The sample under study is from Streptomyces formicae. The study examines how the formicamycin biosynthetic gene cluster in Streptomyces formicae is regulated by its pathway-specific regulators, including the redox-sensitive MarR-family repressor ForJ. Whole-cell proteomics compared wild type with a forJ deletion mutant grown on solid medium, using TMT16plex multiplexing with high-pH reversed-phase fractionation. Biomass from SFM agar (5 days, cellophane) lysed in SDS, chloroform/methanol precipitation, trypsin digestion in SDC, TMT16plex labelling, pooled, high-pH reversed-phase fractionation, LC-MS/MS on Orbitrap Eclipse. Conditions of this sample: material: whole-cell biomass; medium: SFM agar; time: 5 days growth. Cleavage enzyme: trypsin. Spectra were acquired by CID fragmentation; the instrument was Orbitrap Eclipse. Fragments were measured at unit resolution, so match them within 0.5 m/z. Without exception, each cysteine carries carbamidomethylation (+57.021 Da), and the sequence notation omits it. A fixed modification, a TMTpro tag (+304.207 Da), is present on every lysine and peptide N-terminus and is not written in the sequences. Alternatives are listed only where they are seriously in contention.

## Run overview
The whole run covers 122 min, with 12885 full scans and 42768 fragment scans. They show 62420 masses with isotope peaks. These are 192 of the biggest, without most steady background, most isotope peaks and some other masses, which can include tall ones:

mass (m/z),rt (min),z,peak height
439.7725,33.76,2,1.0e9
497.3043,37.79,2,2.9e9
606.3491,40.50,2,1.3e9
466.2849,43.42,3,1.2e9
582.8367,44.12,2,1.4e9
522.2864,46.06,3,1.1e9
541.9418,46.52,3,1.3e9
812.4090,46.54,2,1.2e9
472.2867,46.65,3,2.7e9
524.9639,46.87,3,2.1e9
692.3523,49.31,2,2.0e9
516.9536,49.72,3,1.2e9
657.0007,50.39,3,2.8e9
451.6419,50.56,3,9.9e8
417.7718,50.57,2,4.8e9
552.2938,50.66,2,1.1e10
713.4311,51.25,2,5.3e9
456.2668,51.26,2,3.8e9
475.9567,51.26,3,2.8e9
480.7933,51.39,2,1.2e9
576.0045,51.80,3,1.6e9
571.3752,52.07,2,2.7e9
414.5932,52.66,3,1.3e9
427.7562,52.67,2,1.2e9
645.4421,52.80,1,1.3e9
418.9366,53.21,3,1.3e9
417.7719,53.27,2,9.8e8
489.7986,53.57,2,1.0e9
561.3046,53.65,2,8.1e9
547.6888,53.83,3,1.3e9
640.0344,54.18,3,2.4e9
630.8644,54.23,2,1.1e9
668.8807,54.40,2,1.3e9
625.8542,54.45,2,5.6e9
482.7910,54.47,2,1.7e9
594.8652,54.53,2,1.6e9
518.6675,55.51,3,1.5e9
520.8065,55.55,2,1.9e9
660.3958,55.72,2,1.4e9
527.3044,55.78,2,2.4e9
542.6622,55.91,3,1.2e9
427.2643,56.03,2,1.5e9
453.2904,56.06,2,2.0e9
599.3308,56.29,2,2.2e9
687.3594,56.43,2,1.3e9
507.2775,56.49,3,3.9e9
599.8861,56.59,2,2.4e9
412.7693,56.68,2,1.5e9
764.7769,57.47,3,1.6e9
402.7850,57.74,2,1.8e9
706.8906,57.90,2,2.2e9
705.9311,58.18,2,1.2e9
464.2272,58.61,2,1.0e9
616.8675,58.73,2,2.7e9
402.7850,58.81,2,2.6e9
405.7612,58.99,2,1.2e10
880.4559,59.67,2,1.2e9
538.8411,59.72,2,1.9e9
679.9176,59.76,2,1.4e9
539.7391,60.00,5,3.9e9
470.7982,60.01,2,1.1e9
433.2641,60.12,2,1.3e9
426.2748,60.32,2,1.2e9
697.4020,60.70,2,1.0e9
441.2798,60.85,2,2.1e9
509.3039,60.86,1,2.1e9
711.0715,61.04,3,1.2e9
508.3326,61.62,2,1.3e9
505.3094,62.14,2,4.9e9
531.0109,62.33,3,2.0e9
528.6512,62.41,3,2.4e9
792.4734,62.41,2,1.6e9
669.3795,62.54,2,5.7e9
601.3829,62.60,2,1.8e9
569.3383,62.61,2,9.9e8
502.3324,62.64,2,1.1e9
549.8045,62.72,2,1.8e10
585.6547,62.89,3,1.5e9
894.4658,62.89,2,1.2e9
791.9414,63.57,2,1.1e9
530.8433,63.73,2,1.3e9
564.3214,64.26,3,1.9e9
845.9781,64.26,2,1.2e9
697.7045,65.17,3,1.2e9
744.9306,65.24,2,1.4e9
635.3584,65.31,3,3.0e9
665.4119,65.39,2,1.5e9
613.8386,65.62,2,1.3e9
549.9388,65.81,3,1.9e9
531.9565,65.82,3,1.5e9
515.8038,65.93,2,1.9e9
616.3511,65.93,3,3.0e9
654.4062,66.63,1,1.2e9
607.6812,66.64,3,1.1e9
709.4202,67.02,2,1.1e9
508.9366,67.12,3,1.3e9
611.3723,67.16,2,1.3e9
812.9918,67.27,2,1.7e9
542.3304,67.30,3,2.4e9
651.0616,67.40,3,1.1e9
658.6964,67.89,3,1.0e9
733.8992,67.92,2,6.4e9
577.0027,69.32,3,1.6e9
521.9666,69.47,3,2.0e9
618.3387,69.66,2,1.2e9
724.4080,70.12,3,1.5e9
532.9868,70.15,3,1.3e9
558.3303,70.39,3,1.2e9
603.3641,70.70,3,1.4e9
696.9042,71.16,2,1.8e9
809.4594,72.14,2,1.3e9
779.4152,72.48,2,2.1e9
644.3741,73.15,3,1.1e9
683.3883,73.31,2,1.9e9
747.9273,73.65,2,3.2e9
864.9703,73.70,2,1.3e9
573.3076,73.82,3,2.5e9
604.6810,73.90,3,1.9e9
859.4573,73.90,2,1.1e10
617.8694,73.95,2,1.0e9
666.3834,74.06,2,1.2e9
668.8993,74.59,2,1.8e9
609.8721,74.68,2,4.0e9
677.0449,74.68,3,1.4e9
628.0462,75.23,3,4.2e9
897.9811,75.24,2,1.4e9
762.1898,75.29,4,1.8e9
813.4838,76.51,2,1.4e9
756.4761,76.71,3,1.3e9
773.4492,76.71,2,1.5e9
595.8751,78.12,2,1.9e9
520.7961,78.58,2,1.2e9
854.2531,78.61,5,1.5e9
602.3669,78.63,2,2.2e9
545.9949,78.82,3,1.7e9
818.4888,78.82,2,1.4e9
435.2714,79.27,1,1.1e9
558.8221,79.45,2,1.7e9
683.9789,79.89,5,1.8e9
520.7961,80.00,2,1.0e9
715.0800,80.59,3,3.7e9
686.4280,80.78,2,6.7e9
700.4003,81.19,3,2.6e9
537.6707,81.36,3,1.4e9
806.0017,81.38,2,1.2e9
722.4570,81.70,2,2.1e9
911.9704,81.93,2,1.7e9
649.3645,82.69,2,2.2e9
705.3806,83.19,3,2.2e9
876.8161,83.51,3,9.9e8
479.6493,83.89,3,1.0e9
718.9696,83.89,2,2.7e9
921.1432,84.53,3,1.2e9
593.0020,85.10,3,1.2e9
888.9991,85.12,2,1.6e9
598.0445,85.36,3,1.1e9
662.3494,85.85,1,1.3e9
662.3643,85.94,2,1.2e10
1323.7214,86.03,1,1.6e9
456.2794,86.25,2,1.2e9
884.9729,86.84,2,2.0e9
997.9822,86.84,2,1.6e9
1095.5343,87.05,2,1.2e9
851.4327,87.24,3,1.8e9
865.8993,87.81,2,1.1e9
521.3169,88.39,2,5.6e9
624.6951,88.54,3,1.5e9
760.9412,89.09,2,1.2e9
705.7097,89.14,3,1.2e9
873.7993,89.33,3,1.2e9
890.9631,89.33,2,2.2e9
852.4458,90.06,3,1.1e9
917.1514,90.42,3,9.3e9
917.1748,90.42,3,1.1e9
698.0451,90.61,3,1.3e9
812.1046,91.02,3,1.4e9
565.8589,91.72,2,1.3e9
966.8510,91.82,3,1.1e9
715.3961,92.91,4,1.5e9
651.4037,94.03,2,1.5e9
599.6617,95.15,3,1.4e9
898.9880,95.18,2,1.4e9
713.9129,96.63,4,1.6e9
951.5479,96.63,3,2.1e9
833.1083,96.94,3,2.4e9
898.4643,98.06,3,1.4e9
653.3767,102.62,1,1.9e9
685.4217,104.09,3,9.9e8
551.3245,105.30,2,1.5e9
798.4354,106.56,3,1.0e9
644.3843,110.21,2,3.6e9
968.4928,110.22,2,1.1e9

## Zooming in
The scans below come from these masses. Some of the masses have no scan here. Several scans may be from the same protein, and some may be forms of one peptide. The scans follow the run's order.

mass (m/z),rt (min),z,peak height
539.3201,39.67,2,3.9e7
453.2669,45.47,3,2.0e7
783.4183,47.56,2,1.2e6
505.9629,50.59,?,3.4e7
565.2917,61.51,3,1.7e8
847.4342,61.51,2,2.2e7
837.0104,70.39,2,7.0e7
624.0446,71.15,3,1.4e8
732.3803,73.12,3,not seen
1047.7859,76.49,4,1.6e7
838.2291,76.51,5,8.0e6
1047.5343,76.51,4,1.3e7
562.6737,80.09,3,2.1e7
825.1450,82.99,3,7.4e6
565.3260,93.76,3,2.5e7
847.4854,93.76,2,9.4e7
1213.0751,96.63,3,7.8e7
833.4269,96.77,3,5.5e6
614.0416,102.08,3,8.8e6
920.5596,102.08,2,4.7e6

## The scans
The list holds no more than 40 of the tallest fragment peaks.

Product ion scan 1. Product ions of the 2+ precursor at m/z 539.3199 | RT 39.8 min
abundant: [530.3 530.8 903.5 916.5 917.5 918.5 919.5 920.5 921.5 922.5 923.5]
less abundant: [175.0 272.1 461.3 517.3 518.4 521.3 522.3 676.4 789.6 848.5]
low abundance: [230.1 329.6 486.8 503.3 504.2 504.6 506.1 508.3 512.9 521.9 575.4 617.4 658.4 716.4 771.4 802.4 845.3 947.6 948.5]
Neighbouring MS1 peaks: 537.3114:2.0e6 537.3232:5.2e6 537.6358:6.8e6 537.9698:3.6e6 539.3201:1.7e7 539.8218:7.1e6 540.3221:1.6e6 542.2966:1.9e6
Ions assigned: y1 +R (175.0), y4 +TIN (503.3), y5 +N (617.4), y6 +V (716.4), b2 +GV (461.3), b3 +N (575.4), b4 +T (676.4), b5 +I (789.6), b6 +N (903.5), y2-NH3 (272.1), b4-H2O (658.4), b5-H2O (771.4), prec-H2O^2+ (530.8)
Rank 1: GVNTINR
Chance of being right: 0.99

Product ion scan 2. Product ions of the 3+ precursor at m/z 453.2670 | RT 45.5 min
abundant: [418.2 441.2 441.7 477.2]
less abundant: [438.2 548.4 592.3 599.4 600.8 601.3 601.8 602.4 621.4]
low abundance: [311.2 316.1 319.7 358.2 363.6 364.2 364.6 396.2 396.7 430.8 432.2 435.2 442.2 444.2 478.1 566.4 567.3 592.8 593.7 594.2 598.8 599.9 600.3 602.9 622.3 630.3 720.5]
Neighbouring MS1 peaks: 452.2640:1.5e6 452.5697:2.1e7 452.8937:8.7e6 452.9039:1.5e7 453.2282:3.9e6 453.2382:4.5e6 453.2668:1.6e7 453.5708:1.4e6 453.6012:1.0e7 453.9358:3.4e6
Ions assigned: y5^2+ (319.7), y8^2+ +SGV (441.2), b2 +GD (477.2), b4 +SG (621.4), b9^2+ (592.3), b2 isotope (478.1), b4 isotope (622.3)
Rank 1: GDSGVPRPLR
Chance of being right: 0.45

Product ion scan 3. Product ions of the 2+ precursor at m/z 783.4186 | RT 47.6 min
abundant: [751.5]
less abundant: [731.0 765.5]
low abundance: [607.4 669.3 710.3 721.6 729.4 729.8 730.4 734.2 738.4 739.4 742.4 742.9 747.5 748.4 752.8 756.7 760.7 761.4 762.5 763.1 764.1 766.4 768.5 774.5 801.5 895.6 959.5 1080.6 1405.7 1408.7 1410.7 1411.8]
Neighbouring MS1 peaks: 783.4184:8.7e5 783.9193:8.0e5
Ions assigned: b3 +SNT (607.4), prec-H2O^2+ (774.5)
Rank 1: SNTPM[Oxidation]AASPLTR
Chance of being right: 0.60

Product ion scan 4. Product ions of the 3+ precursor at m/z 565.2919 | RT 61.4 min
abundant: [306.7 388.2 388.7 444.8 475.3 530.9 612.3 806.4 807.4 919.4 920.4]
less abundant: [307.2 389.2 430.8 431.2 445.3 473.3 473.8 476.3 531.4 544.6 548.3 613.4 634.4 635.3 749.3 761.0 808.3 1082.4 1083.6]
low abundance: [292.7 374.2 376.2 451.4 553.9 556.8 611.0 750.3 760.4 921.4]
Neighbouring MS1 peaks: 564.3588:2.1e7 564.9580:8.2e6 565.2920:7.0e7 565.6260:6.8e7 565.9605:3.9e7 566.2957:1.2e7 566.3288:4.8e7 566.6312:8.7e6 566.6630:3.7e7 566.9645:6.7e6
Ions assigned: y5 (634.4), y6 +D (749.3), y7 +G (806.4), y8 +I (919.4), y9 +Y (1082.4), b1 +A (376.2), b2 +V (475.3), b3 +H (612.3), b3^2+ (306.7), b4^2+ +Y (388.2), b5^2+ +I (444.8), b6^2+ +G (473.3), b7^2+ +D (530.9), b11^2+ (760.4), y8-H2O^2+ (451.4), b3 isotope (613.4), y5 isotope (635.3)
Rank 1: AVHYIGDASWDR
Chance of being right: 0.99

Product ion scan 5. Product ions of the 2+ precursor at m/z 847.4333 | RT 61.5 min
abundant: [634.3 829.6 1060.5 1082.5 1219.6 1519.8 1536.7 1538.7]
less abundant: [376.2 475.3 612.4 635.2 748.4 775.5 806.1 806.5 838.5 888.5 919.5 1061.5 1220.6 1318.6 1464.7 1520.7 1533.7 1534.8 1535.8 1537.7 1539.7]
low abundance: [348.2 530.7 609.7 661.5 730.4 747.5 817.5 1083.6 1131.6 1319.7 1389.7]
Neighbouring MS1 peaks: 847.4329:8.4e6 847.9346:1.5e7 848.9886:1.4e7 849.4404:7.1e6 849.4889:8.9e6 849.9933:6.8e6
The same neutral mass as scan 4, at another charge and at about the same time. Recurring here: that scan's b1, b2, b3, b7^2+, y5, y7, y8 and y9.
Ions assigned: y5 (634.3), y7 +GD (806.5), y8 +I (919.5), y9 +Y (1082.5), y10 +H (1219.6), y11 +V (1318.6), b1 +A (376.2), b2 +V (475.3), b3 +H (612.4), b4 +Y (775.5), b5 +I (888.5), b7 +GD (1060.5), b7^2+ (530.7), b8 +A (1131.6), b11 +SWD (1519.8), a1 (348.2), a4 (747.5), prec-H2O^2+ (838.5), y5 isotope (635.2), b7 isotope (1061.5), y9 isotope (1083.6), y10 isotope (1220.6), y11 isotope (1319.7), b11 isotope (1520.7)
Rank 1: AVHYIGDASWDR
Chance of being right: 0.99

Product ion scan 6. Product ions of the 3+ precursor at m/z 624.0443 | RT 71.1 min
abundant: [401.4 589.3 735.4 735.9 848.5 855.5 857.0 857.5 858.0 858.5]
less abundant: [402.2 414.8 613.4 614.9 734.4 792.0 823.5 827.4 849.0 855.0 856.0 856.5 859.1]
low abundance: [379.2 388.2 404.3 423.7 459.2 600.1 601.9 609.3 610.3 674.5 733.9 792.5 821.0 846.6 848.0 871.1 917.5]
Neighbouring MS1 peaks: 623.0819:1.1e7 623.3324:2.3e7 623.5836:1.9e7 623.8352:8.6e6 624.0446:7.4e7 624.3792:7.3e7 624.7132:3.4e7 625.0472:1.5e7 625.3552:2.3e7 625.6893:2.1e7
Ions assigned: y3 +LIR (401.4), y5 +PD (613.4), y14^2+ (734.4), b1 +V (404.3), b4 +GVN (674.5), b6 +TA (846.6), b7 +A (917.5), b7^2+ (459.2), b12^2+ (735.4), b13^2+ +L (792.0), b14^2+ +I (848.5), y7-NH3 (823.5), y3 isotope (402.2)
Rank 1: VGVNTAALARPDLIR
Chance of being right: 0.99

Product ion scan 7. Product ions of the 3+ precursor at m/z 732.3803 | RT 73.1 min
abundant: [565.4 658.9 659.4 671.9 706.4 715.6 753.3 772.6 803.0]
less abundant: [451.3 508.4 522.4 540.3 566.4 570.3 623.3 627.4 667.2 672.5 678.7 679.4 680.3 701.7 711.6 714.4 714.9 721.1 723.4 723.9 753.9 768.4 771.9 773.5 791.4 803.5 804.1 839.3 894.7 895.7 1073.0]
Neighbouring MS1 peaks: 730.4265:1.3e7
Ions assigned: y5 (667.2), y6 +T (768.4), y7 +A (839.3), b11^2+ (679.4), b12^2+ +A (714.9), b4-H2O (627.4)
Rank 1: IAVGQIDIGNAATDM[Oxidation]TER
Chance of being right: 0.90

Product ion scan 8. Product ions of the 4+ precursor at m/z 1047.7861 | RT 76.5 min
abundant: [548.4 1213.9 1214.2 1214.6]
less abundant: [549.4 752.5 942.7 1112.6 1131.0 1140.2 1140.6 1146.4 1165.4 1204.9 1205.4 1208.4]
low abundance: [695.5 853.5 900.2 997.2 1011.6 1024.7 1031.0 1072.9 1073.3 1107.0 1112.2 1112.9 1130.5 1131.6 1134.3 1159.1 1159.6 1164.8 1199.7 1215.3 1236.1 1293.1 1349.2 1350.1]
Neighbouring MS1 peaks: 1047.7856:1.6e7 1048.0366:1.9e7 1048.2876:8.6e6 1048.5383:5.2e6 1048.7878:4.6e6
Ions assigned: y2 +PK (548.4), y3 +F (695.5), y4 +G (752.5), y5 +T (853.5), y7 +GT (1011.6), y9 +TS (1199.7), y18^2+ (1159.6), b18^2+ (1131.0), b22^2+ (1349.2), b23^3+ +Q (942.7), b28^3+ (1112.6), b30^3+ +TG (1165.4), b31^3+ +F (1214.2), b29-H2O^3+ or b29-NH3^3+ (1140.2), y2 isotope (549.4)
Rank 1: RVTETELAAHEAGLSCDDPINIQYTSGTTGFPK as its M+1 isotope
Chance of being right: 0.90

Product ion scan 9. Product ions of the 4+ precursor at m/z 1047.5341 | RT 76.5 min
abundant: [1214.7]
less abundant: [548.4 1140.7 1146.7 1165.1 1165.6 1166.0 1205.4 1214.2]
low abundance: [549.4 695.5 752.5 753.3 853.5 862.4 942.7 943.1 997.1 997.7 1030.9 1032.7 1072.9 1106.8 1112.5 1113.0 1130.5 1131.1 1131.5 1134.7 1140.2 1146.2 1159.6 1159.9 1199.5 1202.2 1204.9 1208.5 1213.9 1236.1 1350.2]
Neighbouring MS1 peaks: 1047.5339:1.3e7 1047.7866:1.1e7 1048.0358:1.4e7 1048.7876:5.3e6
Ions assigned: y2 +PK (548.4), y3 +F (695.5), y4 +G (752.5), y5 +T (853.5), y18^2+ (1159.6), b8 (1204.9), b18^2+ (1130.5), b30^3+ (1165.1), b31^3+ +F (1214.2), y2 isotope (549.4), y4 isotope (753.3)
Rank 1: RVTETELAAHEAGLSCDDPINIQYTSGTTGFPK
Chance of being right: 0.90

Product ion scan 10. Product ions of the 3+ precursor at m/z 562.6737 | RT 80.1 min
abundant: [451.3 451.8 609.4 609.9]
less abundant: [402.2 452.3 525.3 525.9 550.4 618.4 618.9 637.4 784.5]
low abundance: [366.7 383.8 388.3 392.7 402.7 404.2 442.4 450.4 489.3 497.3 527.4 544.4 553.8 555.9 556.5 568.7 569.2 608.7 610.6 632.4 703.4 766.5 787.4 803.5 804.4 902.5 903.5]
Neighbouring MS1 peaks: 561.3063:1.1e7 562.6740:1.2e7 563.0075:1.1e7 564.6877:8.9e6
Ions assigned: y1 +K (451.3), y2 +V (550.4), y3 +S (637.4), y4 +F (784.5), y5^2+ +V (442.4), b5 (803.5), b5^2+ (402.2), b6 +V (902.5), b6^2+ (451.8), b7^2+ +F (525.3), y4-H2O (766.5), b9-H2O^2+ (609.4), b9^2+ or y9-H2O^2+ (618.4), b5 isotope (804.4), b6 isotope (903.5)
Rank 1: QAVEAVFSVK
Chance of being right: 0.99

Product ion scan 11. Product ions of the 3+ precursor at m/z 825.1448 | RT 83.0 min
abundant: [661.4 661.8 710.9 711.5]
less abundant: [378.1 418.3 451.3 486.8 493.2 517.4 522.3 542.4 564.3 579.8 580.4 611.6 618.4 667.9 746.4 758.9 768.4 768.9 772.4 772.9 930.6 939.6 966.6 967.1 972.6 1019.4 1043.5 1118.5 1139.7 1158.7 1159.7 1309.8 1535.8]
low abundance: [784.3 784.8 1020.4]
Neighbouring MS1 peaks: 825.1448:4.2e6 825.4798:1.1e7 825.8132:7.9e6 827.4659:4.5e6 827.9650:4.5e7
Ions assigned: y5 (542.4), y7^2+ +VL (378.1), y9 +NA (939.6), y11 +TV (1139.7), y13 +GI (1309.8), y15^2+ +PH (772.4), b5 (746.4), b7 +LA (930.6), b10^2+ +PHG (611.6), b11^2+ +I (667.9), b13^2+ +TV (768.4), b17^2+ (966.6), b19^2+ +PG (1043.5), b13-H2O^2+ (758.9)
Rank 1: GAALELAPHGITVNAVLPGNVR
Chance of being right: 0.90

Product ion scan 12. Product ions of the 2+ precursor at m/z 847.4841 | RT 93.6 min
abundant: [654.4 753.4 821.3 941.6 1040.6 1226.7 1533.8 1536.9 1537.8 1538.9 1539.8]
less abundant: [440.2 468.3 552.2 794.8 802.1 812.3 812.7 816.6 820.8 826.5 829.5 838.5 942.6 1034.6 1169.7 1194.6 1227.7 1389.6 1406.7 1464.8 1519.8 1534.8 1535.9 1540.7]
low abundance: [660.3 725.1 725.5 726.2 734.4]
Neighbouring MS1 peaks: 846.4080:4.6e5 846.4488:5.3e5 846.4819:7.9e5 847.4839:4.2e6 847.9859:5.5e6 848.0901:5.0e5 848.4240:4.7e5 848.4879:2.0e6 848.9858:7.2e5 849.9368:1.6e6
Ions assigned: y5 (660.3), y8 +PLA (941.6), y9 +V (1040.6), y10 +E (1169.7), y11 +G (1226.7), b1 +Y (468.3), b3 +GE (654.4), b4 +V (753.4), b7 +PLA (1034.6), b8 +C (1194.6), b10 +VI (1406.7), b11 +L (1519.8), y7-H2O (826.5), a1 (440.2), a4 (725.5), prec-H2O^2+ (838.5), y8 isotope (942.6), y11 isotope (1227.7)
Rank 1: YGEVPLACVILR
Chance of being right: 0.99

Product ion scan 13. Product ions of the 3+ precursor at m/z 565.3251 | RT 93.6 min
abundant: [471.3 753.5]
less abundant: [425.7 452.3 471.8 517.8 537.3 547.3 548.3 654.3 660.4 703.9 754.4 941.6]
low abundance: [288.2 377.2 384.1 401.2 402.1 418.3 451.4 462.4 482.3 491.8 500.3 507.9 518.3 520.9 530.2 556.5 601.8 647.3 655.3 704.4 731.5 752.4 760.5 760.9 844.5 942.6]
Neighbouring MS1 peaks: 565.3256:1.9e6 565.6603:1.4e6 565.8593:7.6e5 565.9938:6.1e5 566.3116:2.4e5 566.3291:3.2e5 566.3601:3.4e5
Same neutral mass as scan 12, in a different charge state and at about the same time. The peaks in common include scan 12's b3, b4, y5 and y8.
Ions assigned: y2 +LR (288.2), y3 +I (401.2), y4 +V (500.3), y5 +C (660.4), y6 +A (731.5), y7 +L (844.5), y8 +P (941.6), y8^2+ (471.3), y9^2+ +V (520.9), b3 +YGE (654.3), b4 +V (753.5), b5^2+ +P (425.7), b7^2+ +LA (517.8), b9^2+ +CV (647.3), b10^2+ +I (703.9), b11^2+ +L (760.5), b3 isotope (655.3), b4 isotope (754.4), y8 isotope (942.6)
Rank 1: YGEVPLACVILR
Chance of being right: 0.99

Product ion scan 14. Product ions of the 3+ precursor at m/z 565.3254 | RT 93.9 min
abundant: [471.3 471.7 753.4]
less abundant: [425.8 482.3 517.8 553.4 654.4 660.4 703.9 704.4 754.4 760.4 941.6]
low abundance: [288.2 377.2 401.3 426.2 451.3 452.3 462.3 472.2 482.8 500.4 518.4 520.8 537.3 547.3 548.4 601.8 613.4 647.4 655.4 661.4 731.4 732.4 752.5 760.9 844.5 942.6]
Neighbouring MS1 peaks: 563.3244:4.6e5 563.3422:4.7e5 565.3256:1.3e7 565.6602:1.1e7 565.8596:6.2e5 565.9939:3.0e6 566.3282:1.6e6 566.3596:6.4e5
The same neutral mass as scan 12, in a different charge state and at about the same time. Shared peaks include that scan's b3, b4, y5 and y8.
Ions assigned: y2 +LR (288.2), y3 +I (401.3), y4 +V (500.4), y5 +C (660.4), y6 +A (731.4), y7 +L (844.5), y8 +P (941.6), y8^2+ (471.3), y9^2+ +V (520.8), b3 +YGE (654.4), b4 +V (753.4), b5^2+ +P (425.8), b7^2+ +LA (517.8), b9^2+ +CV (647.4), b10^2+ +I (703.9), b11^2+ +L (760.4), b6^2+ or y4-H2O (482.3), b3 isotope (655.4), y5 isotope (661.4), y6 isotope (732.4), b4 isotope (754.4), y8 isotope (942.6)
Rank 1: YGEVPLACVILR
Chance of being right: 0.99

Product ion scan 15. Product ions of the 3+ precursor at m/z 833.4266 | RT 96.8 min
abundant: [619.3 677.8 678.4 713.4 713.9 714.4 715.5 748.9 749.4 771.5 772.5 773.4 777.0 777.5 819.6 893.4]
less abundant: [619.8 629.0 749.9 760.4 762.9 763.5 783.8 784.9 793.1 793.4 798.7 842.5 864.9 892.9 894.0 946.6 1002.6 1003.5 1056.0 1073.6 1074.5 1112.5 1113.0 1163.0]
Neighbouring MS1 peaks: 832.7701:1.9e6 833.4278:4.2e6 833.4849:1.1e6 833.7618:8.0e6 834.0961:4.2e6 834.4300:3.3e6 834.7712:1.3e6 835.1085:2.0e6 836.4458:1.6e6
Ions assigned: y6 (714.4), y7 +G (771.5), y8 +A (842.5), y9 +C (1002.6), y10 +A (1073.6), b10^2+ (677.8), b11^2+ +A (713.4), b12^2+ +A (748.9), b14^2+ +CA (864.9), b15^2+ +G (893.4), b18^2+ +PDL (1056.0), b19^2+ +I (1112.5), b20^2+ +T (1163.0), y6 isotope (715.5), y7 isotope (772.5), y9 isotope (1003.5)
Rank 1: WDTGSVFSAVAACAGPDLITR
Chance of being right: 0.90

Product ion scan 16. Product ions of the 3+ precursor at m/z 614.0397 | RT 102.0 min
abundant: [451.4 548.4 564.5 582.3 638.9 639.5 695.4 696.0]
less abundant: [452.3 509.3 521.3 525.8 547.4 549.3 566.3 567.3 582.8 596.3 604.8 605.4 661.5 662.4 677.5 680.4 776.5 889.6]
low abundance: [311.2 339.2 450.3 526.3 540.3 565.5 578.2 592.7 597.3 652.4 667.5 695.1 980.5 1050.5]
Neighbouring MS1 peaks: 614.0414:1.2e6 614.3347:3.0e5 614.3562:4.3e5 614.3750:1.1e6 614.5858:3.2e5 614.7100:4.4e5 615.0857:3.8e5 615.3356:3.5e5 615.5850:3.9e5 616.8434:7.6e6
Ions assigned: y1 +K (451.4), y2 +L (564.5), y3 +L (677.5), y3^2+ (339.2), b2 +GF (509.3), b7 (1050.5), b7^2+ (525.8), b8^2+ +L (582.3), b9^2+ +L (638.9), b10^2+ +L (695.4), y2-NH3 (547.4), y1 isotope (452.3), y2 isotope (565.5)
Rank 1: GFPESLDLLLK
Chance of being right: 0.99

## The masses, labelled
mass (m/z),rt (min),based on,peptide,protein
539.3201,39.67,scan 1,GVNTINR,rplW
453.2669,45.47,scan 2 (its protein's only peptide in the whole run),GDSGVPRPLR (only a guess),"Membrane associated protein (A0A291Q3T3), if the peptide is right (rests on one peptide)"
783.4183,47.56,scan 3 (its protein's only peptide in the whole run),SNTPM[Oxidation]AASPLTR (uncertain),"Uncharacterized protein (A0A291QFW0), if the peptide is right (rests on one peptide)"
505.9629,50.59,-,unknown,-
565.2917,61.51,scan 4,AVHYIGDASWDR,Acetoacetyl-CoA synthetase / Long-chain-fatty-acid--CoA ligase (A0A291QJ60)
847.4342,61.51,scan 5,AVHYIGDASWDR,Acetoacetyl-CoA synthetase / Long-chain-fatty-acid--CoA ligase (A0A291QJ60)
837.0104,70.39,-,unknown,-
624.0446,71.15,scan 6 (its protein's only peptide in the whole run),VGVNTAALARPDLIR,hisF (rests on one peptide)
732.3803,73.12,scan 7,IAVGQIDIGNAATDM[Oxidation]TER,Putative oxidoreductase (A0A291Q748)
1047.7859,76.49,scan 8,RVTETELAAHEAGLSCDDPINIQYTSGTTGFPK as its M+1 isotope,Acetoacetyl-CoA synthetase / Long-chain-fatty-acid--CoA ligase (A0A291QJ60)
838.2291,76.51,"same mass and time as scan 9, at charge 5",RVTETELAAHEAGLSCDDPINIQYTSGTTGFPK,Acetoacetyl-CoA synthetase / Long-chain-fatty-acid--CoA ligase (A0A291QJ60)
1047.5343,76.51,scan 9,RVTETELAAHEAGLSCDDPINIQYTSGTTGFPK,Acetoacetyl-CoA synthetase / Long-chain-fatty-acid--CoA ligase (A0A291QJ60)
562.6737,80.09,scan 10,QAVEAVFSVK,rplW
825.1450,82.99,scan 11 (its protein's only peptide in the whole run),GAALELAPHGITVNAVLPGNVR,3-oxoacyl-[acyl-carrier protein] reductase (A0A291QMF9) (rests on one peptide)
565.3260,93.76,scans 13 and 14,YGEVPLACVILR,Acetoacetyl-CoA synthetase / Long-chain-fatty-acid--CoA ligase (A0A291QJ60)
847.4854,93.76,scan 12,YGEVPLACVILR,Acetoacetyl-CoA synthetase / Long-chain-fatty-acid--CoA ligase (A0A291QJ60)
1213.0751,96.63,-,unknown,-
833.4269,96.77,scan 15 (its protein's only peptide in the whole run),WDTGSVFSAVAACAGPDLITR,DUF2267 domain-containing protein (A0A291QM81) (rests on one peptide)
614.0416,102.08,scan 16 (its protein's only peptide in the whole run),GFPESLDLLLK,Putative alkanal monooxygenase (Luciferase) (A0A291QGF1) (rests on one peptide)
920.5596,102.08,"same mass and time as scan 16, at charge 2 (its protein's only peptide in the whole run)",GFPESLDLLLK,Putative alkanal monooxygenase (Luciferase) (A0A291QGF1) (rests on one peptide)

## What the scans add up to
- Scans 1 and 10: 2 peptides of Large ribosomal subunit protein uL23 (rplW, A0A291QEF4). These scans cover residues 84-93 and 96-102 of its 139 residues.
- Scans 4, 5, 8, 9, 12, 13 and 14: 3 peptides of Acetoacetyl-CoA synthetase / Long-chain-fatty-acid--CoA ligase (KY5_6528, A0A291QJ60). These scans cover residues 160-171, 178-210 and 483-494 of its 549 residues.